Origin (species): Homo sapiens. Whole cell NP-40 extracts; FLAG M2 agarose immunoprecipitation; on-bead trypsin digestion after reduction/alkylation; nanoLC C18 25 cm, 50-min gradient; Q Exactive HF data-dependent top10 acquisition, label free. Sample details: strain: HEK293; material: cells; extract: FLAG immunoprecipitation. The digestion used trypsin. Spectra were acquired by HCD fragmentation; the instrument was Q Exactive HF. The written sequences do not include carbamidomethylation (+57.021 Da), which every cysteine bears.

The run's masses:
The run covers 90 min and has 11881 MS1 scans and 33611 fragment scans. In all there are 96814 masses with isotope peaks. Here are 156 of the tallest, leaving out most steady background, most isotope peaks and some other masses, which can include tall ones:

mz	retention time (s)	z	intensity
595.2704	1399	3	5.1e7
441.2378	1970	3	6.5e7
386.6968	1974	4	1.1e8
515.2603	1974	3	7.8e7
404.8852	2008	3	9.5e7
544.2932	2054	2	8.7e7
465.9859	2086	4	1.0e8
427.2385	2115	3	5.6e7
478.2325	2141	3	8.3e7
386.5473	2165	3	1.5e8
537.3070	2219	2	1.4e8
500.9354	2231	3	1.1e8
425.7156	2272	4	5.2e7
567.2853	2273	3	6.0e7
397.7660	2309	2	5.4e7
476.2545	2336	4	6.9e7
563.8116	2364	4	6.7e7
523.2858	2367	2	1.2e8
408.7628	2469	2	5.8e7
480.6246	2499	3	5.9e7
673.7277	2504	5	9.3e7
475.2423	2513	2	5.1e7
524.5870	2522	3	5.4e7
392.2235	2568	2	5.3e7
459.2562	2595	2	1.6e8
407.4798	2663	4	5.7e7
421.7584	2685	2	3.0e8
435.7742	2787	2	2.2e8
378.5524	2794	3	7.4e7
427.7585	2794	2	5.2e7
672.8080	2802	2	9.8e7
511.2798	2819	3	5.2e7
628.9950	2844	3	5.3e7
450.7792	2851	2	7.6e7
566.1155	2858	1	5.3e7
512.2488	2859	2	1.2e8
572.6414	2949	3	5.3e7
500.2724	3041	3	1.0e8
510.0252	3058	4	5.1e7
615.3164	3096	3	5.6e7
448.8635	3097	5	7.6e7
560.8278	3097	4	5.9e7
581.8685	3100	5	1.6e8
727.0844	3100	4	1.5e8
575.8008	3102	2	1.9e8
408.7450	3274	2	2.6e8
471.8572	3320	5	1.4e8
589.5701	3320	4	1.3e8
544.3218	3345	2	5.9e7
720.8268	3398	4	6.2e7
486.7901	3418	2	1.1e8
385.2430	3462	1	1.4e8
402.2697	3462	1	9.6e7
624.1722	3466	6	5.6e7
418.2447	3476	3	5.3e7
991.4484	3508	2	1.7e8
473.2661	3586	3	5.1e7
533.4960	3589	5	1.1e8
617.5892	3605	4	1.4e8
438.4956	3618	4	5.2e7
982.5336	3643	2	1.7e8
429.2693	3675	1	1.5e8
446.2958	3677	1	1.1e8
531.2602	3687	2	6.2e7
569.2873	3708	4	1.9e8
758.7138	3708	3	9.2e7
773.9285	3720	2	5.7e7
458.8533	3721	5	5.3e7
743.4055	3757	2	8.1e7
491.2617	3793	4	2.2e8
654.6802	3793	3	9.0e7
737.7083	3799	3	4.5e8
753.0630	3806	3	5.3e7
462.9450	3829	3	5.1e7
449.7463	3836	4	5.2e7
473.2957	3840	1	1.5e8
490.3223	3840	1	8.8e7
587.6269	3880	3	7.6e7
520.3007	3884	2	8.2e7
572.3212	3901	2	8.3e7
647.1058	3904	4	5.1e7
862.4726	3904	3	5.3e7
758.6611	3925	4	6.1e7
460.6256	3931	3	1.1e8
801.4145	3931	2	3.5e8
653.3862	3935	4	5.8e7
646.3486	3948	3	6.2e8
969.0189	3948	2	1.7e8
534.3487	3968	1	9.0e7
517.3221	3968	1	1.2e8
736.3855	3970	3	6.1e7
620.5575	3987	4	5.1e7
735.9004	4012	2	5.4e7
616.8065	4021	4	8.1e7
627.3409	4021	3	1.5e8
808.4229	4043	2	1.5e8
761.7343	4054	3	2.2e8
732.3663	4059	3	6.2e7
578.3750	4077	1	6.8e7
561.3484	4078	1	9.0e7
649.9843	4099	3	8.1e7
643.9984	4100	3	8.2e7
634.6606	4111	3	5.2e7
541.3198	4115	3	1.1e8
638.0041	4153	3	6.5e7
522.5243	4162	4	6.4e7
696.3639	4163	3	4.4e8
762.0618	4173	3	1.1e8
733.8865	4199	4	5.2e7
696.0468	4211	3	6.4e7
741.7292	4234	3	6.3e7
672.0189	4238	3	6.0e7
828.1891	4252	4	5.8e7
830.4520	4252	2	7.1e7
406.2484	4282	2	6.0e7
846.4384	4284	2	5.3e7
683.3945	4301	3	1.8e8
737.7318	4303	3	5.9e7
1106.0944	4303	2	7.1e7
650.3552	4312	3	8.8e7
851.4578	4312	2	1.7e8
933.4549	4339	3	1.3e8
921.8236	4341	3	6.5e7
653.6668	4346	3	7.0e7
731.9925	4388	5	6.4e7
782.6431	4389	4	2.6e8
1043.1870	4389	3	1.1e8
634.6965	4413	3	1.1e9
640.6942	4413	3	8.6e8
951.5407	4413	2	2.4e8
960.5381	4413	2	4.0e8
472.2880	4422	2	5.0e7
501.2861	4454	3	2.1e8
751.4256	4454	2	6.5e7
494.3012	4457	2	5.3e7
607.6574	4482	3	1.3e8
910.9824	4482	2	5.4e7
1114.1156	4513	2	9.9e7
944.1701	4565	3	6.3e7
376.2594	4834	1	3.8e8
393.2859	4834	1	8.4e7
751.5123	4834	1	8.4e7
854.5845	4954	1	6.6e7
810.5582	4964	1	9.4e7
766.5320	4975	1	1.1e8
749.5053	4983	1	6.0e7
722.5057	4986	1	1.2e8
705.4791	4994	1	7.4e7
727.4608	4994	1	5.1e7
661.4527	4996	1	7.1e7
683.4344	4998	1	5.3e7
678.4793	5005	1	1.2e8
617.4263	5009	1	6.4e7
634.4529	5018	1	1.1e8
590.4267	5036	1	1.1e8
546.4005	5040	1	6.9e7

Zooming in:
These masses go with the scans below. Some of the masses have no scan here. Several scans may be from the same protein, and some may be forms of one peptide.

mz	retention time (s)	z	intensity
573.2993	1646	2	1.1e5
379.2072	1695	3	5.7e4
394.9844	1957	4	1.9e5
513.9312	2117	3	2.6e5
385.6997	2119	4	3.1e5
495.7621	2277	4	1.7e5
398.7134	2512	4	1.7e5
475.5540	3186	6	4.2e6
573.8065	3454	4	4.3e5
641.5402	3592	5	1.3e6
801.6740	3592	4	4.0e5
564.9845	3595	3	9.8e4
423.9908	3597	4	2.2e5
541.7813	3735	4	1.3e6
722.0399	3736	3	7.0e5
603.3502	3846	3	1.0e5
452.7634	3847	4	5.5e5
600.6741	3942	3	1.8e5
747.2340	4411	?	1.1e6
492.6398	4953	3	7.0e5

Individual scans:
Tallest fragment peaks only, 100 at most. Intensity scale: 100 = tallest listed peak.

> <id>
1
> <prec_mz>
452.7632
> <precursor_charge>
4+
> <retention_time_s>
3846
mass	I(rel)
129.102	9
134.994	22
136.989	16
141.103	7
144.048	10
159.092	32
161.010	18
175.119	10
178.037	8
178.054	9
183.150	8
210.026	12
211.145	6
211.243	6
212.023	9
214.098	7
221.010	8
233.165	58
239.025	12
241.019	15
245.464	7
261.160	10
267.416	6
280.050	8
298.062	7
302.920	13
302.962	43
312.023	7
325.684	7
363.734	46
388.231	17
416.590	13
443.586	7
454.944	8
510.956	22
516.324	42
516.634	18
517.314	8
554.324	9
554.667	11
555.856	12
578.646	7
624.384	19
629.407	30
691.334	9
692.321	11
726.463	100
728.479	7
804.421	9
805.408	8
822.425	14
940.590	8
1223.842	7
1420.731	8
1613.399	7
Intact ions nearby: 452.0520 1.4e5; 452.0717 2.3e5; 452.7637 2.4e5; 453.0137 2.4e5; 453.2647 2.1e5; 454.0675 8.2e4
Fragment matches:
159.092	imm W
175.119	y1
183.150	int. LP-28
211.145	int. LP
233.165	a2
261.160	b2
363.734	y6^2+
388.231	y3
416.590	y11^3+
516.324	y4
516.634	y13^3+
554.324	y14^3+
555.856	y10^2+
624.384	y11^2+
629.407	y5
726.463	y6
940.590	y8
Interpretation: FIWNHGITLPLKNVR
Estimated confidence: almost certain
Runners-up: none in contention
Source protein: Transcription initiation factor TFIID subunit 7 (TAF7, Q15545)

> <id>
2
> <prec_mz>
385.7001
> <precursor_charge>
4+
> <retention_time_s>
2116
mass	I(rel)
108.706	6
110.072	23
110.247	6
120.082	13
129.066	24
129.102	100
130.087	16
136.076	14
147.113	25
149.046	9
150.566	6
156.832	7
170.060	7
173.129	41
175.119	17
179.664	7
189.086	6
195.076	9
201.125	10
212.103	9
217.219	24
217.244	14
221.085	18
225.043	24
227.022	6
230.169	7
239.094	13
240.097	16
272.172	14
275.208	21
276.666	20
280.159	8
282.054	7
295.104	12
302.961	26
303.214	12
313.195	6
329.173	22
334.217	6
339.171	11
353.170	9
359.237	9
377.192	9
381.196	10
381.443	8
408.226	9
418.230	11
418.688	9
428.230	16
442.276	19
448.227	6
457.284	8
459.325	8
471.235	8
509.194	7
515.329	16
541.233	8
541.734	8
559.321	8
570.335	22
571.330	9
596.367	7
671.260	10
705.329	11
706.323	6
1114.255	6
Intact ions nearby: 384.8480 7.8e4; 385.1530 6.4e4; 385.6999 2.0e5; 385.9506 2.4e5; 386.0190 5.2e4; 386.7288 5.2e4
Fragment matches:
110.072	imm H
129.102	y1-18
130.087	y1-17
147.113	y1
212.103	a2
230.169	y4^2+
240.097	b2
275.208	y2
353.170	b6^2+
381.196	precursor-18^4+
381.443	precursor-17^4+
418.230	y7^2+
418.688	b7^2+
459.325	y4
541.233	b9^2+
541.734	b9^2+ isotope
705.329	b6
Interpretation: (-17.03)-QQEKAHMMNAIKK
Estimated confidence: almost certain
Runners-up: none in contention
Source protein: Probable rRNA-processing protein EBP2 (EBNA1BP2, Q99848)

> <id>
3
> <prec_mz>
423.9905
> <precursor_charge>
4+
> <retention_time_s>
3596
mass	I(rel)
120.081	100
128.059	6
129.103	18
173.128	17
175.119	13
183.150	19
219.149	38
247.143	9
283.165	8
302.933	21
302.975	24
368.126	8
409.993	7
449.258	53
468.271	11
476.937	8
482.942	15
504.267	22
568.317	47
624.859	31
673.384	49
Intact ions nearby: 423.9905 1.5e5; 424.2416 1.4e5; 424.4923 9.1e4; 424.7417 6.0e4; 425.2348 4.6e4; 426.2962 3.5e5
Fragment matches:
120.081	imm F
175.119	y1
219.149	a2
247.143	b2
283.165	y4^2+
449.258	y11^3+
482.942	y12^3+
504.267	y8^2+
568.317	y9^2+
624.859	y10^2+
673.384	y11^2+
Interpretation: FVTPLKEALEAYRR
Estimated confidence: almost certain
Runners-up: none in contention
Source protein: DNA polymerase epsilon subunit 3 (POLE3, Q9NRF9)

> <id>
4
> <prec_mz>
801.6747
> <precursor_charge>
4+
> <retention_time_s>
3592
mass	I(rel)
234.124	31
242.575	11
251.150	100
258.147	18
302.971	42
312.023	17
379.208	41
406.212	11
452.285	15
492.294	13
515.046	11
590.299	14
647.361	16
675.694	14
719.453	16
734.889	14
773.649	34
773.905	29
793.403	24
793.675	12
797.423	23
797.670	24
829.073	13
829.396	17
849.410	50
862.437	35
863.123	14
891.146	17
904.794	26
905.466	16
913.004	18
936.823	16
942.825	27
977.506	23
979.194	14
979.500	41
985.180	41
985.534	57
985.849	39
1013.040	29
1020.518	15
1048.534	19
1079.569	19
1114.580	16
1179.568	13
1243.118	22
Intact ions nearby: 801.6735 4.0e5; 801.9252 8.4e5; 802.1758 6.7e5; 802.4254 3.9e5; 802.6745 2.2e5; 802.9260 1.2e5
Fragment matches:
251.150	b2
258.147	y2-17
379.208	b3
406.212	y3
492.294	b4
590.299	y10^2+
647.361	y5
675.694	b17^3+
719.453	b6
797.423	precursor-17^4+
797.670	precursor-17^4+ isotope
829.073	y21^3+
849.410	y7
904.794	y23^3+
913.004	b15^2+
977.506	y8
985.180	y25^3+
1013.040	b17^2+
1048.534	y9
1179.568	y10
1243.118	y21^2+
Interpretation: LHQLKVPTKRPTDYFAEMAKSDLQMQK
Estimated confidence: highly likely
Runners-up: none in contention
Source protein: Probable rRNA-processing protein EBP2 (EBNA1BP2, Q99848)

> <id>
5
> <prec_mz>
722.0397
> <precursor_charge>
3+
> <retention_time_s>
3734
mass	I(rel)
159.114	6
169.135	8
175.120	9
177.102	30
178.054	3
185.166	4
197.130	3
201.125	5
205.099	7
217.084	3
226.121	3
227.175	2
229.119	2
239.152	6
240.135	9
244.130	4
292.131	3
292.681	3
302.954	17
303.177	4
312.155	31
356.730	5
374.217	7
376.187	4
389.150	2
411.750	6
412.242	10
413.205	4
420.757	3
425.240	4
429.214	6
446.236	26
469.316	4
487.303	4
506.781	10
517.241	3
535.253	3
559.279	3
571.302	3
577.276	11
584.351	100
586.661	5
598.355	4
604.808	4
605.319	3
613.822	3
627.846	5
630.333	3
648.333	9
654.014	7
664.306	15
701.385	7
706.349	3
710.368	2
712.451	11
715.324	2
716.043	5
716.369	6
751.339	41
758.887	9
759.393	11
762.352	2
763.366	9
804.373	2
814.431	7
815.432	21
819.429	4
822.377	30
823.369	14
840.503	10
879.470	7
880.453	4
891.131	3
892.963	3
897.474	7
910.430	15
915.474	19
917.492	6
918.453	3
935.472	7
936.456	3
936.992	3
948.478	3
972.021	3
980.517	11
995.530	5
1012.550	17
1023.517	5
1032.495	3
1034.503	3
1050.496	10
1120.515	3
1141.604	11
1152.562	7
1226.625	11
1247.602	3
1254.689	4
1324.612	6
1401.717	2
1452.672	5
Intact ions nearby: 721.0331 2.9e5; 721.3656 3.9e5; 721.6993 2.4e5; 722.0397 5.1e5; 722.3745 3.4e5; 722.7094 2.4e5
Fragment matches:
175.120	y1
177.102	a2
201.125	int. LD-28
205.099	b2
229.119	int. LD
244.130	int. DK
292.131	b3
292.681	y5^2+
303.177	y2
356.730	y6^2+
374.217	y3
376.187	int. LDF
389.150	b4-18
412.242	y7-17^2+
420.757	y7^2+
429.214	int. GDQK
487.303	y4
506.781	y9^2+
517.241	b5-18
535.253	b5
571.302	y10^2+
584.351	y5
627.846	y11^2+
630.333	b6-18
648.333	b6
654.014	y17^3+
701.385	y12^2+
712.451	y6
716.043	precursor-18^3+
716.369	precursor-17^3+
758.887	y13^2+
759.393	y13^2+ isotope
763.366	b7
815.432	y14^2+
840.503	y7
879.470	y15^2+
910.430	b8
936.992	y16^2+
980.517	y17^2+
995.530	y9-17
1012.550	y9
1023.517	b9
1141.604	y10
1152.562	b10
1254.689	y11
1324.612	b12
1452.672	b13
Interpretation: GFSDKLDFLEGDQKPLAQR
Estimated confidence: almost certain
Runners-up: none in contention
Source protein: Probable rRNA-processing protein EBP2 (EBNA1BP2, Q99848)

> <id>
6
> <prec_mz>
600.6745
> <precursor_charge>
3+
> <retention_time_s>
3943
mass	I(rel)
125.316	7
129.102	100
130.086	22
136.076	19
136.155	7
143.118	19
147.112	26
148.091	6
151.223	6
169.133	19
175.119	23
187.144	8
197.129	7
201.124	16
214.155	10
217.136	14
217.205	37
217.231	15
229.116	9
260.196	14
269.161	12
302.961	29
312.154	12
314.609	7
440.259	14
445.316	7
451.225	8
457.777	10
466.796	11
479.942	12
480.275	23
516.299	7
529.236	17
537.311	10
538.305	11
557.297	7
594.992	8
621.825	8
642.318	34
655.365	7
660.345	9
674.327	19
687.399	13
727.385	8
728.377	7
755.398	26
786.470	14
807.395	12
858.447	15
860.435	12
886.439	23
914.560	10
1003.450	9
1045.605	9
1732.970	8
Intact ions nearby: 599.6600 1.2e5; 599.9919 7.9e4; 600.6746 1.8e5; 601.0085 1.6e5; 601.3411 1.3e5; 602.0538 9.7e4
Fragment matches:
129.102	y1-18
130.086	y1-17
147.112	y1
260.196	y2
457.777	y8^2+
529.236	b4
557.297	b9^2+
594.992	precursor-17^3+
621.825	b10^2+
642.318	b5
687.399	y6
755.398	b6
786.470	y7
858.447	a7
886.439	b7
914.560	y8
1045.605	y9
Interpretation: RQEDLIMKVENLALK
Estimated confidence: almost certain
Runners-up: none in contention
Source protein: Transcription initiation factor TFIID subunit 7 (TAF7, Q15545)

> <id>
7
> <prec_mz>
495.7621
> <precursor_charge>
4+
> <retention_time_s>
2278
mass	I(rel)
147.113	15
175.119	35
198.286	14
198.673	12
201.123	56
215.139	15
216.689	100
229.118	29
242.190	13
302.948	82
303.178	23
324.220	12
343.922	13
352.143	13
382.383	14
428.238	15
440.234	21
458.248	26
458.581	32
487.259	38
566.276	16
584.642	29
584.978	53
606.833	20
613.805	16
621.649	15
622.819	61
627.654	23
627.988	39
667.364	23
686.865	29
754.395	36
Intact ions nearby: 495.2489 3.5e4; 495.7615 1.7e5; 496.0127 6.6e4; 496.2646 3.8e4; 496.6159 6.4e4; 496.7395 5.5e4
Fragment matches:
175.119	y1
201.123	a2
229.118	b2
303.178	y2
428.238	b7^2+
440.234	y3
584.642	y14^3+
584.978	y14^3+ isotope
627.654	y15^3+
627.988	y15^3+ isotope
667.364	y5
754.395	y6
Interpretation: VEINRKDEEISNLHQR
Estimated confidence: almost certain
Runners-up: none in contention
Source protein: CASP8-associated protein 2 (CASP8AP2, Q9UKL3)

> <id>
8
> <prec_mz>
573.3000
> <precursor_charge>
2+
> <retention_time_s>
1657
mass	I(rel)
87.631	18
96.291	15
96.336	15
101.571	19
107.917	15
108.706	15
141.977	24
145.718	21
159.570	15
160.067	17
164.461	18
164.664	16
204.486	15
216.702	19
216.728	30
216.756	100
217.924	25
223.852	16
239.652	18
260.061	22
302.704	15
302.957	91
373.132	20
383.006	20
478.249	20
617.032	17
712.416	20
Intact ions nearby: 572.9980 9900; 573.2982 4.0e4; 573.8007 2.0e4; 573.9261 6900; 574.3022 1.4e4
Fragment matches: no ion series assigned
Interpretation: no peptide assigned

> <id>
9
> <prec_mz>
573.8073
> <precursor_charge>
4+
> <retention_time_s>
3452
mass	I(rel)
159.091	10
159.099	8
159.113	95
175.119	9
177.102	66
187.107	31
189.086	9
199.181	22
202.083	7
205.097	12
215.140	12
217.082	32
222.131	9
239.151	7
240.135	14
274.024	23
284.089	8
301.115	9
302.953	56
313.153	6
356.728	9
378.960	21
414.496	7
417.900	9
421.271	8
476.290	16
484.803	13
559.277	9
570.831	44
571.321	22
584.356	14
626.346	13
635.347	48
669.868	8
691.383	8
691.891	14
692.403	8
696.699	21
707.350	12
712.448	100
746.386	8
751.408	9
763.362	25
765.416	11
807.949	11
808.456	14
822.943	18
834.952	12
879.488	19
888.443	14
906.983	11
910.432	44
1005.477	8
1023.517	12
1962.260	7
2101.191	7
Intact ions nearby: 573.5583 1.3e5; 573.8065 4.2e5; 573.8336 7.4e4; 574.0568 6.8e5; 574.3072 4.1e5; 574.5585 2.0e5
Relative to scan 5, the neutral mass is about 128.10 Da heavier. Recurring here: scan 5's b2, b7, b8 and b9. Shifted by that mass, divided by the ion's charge: scan 5's y5 to 712.448 (y6 here), y5^2+ to 356.728 (y6^2+ here), y7^2+ to 484.803 (y8^2+ here), y9^2+ to 570.831 (y10^2+ here), y10^2+ to 635.347 (y11^2+ here).
Fragment matches:
177.102	a2
205.097	b2
301.115	int. GDQ
356.728	y6^2+
476.290	y8-17^2+
484.803	y8^2+
570.831	y10^2+
626.346	y11-18^2+
635.347	y11^2+
691.891	y12^2+
696.699	y18^3+
712.448	y6
763.362	b7
765.416	y13^2+
822.943	y14^2+
879.488	y15^2+
910.432	b8
1023.517	b9
Interpretation: GFSDKLDFLEGDQKPLAQRK
Estimated confidence: highly likely
Runners-up: none in contention
Source protein: Probable rRNA-processing protein EBP2 (EBNA1BP2, Q99848)

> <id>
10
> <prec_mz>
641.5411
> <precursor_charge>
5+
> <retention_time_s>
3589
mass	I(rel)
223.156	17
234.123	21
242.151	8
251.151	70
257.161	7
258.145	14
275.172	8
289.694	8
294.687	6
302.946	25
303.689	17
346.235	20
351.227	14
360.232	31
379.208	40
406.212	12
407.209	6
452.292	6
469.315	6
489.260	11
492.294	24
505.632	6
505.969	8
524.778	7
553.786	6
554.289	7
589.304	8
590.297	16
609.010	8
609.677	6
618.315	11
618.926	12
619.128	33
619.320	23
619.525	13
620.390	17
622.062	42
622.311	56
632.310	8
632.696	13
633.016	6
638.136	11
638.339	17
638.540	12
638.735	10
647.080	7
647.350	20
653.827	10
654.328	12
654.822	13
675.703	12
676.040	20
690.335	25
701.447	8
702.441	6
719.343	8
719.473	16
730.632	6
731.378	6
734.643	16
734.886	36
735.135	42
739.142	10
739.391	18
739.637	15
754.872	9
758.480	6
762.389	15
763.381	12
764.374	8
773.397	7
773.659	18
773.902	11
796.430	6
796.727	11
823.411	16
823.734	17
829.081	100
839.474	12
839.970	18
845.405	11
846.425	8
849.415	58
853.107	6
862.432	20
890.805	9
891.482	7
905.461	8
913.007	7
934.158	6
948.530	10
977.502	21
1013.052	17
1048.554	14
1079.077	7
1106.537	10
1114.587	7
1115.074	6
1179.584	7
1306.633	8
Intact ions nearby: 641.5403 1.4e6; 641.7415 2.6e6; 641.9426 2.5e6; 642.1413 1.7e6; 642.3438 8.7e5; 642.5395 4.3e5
Same neutral mass as scan 4, at another charge and at about the same time. The peaks in common include scan 4's y3, y5, y7, y8, y9, y10, y10^2+ and y21^3+.
Fragment matches:
223.156	a2
242.151	int. QL
251.151	b2
257.161	y2-18
258.145	y2-17
275.172	y2
351.227	b6-18^2+
360.232	b6^2+
379.208	b3
406.212	y3
469.315	int. QLKV
489.260	y8^2+
492.294	b4
505.632	b13^3+
505.969	b13^3+ isotope
524.778	y9^2+
590.297	y10^2+
609.010	b15^3+
618.926	y26^5+
619.128	y26^5+ isotope
620.390	b5
632.696	b16^3+
638.136	precursor-17^5+
638.339	precursor-17^5+ isotope
638.540	precursor-17^5+ 2nd isotope
638.735	precursor-17^5+ 3rd isotope
647.350	y5
654.822	y11^2+
675.703	b17^3+
676.040	b17^3+ isotope
690.335	y12^2+
701.447	b6-18
754.872	y13-18^2+
762.389	y6
796.727	y20^3+
829.081	y21^3+
839.474	b14^2+
839.970	b14^2+ isotope
845.405	y14^2+
849.415	y7
853.107	b22^3+
890.805	b23^3+
913.007	b15^2+
948.530	b16^2+
977.502	y8
1013.052	b17^2+
1048.554	y9
1179.584	y10
Interpretation: LHQLKVPTKRPTDYFAEMAKSDLQMQK
Estimated confidence: almost certain
Runners-up: none in contention
Source protein: Probable rRNA-processing protein EBP2 (EBNA1BP2, Q99848)

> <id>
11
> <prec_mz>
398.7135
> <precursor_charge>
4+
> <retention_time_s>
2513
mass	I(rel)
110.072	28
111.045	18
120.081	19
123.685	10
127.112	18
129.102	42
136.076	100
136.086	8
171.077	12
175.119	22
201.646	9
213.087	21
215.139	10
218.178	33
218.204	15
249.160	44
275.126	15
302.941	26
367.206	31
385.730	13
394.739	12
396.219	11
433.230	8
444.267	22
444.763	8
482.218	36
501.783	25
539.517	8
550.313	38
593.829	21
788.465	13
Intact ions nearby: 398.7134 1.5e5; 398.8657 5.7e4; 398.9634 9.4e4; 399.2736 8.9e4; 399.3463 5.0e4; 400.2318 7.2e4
Fragment matches:
136.076	imm Y
175.119	y1
201.646	y3^2+
213.087	int. PD
249.160	a2
367.206	y9^3+
385.730	y6-18^2+
394.739	y6^2+
396.219	y10^3+
444.267	y7^2+
501.783	y8^2+
550.313	y9^2+
593.829	y10^2+
788.465	y6
Interpretation: YIESPDVEKEVKR
Estimated confidence: almost certain
Runners-up: none in contention
Source protein: Transcription initiation factor TFIID subunit 7 (TAF7, Q15545)

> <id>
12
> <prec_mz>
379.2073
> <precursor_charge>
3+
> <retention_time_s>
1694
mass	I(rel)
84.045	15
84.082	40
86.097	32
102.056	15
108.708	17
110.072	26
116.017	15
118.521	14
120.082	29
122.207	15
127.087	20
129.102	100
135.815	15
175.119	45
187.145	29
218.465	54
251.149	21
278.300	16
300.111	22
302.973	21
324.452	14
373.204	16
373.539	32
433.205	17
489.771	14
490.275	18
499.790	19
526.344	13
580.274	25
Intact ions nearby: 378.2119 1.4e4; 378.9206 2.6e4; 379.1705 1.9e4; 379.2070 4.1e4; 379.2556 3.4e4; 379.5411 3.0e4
Fragment matches: no ion series assigned
Interpretation: none found

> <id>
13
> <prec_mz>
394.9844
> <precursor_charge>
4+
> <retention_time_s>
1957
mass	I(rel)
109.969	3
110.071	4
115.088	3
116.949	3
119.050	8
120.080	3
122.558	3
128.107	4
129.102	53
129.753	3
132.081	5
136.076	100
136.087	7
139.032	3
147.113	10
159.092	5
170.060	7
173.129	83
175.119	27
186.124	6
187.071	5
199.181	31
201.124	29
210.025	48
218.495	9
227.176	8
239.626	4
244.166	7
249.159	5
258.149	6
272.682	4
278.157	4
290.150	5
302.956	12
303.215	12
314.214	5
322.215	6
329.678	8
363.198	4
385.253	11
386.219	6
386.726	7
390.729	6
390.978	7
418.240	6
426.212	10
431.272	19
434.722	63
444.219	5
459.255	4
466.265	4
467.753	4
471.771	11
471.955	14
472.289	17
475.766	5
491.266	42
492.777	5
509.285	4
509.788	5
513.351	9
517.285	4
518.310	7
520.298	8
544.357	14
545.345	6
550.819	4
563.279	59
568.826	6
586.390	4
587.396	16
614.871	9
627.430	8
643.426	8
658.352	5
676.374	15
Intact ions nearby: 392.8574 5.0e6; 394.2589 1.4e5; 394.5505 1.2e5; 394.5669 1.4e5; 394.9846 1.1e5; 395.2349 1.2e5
Fragment matches:
136.076	imm Y
175.119	y1
272.682	y4^2+
303.215	y2
322.215	y5^2+
390.729	precursor-17^4+
390.978	precursor-17^4+ isotope
431.272	y3
467.753	b8^2+
471.955	y12^3+
472.289	y12^3+ isotope
492.777	y8-17^2+
517.285	b9^2+
544.357	y4
550.819	y9^2+
614.871	y10^2+
643.426	y5
Interpretation: YGKKVQTEVLQKR
Estimated confidence: almost certain
Runners-up: none in contention
Source protein: Probable rRNA-processing protein EBP2 (EBNA1BP2, Q99848)

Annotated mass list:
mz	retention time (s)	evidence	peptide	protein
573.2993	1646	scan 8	unassigned	-
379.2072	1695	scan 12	unassigned	-
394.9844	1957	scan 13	YGKKVQTEVLQKR	EBNA1BP2
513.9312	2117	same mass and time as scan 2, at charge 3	(-17.03)-QQEKAHMMNAIKK	EBNA1BP2
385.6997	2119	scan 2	(-17.03)-QQEKAHMMNAIKK	EBNA1BP2
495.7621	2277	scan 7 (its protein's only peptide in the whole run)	VEINRKDEEISNLHQR	CASP8AP2 (rests on one peptide)
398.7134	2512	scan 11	YIESPDVEKEVKR	TAF7
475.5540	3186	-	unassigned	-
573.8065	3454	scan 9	GFSDKLDFLEGDQKPLAQRK	EBNA1BP2
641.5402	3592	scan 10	LHQLKVPTKRPTDYFAEMAKSDLQMQK	EBNA1BP2
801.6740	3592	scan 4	LHQLKVPTKRPTDYFAEMAKSDLQMQK	EBNA1BP2
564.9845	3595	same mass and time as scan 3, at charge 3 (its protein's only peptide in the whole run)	FVTPLKEALEAYRR	POLE3 (rests on one peptide)
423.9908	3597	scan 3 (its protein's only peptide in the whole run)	FVTPLKEALEAYRR	POLE3 (rests on one peptide)
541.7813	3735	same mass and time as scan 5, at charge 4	GFSDKLDFLEGDQKPLAQR	EBNA1BP2
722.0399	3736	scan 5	GFSDKLDFLEGDQKPLAQR	EBNA1BP2
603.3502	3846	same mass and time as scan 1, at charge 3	FIWNHGITLPLKNVR	TAF7
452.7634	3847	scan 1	FIWNHGITLPLKNVR	TAF7
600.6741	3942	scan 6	RQEDLIMKVENLALK	TAF7
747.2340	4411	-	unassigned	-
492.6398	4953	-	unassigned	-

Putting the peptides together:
- Scans 1, 6 and 11: 3 peptides of Transcription initiation factor TFIID subunit 7 (TAF7, Q15545). These scans cover residues 130-144, 156-168 and 301-315 of its 349 residues.
- Scans 2, 4, 5, 9, 10 and 13: 5 peptides of Probable rRNA-processing protein EBP2 (EBNA1BP2, Q99848). These scans cover residues 123-149, 176-201 and 205-224 of its 306 residues.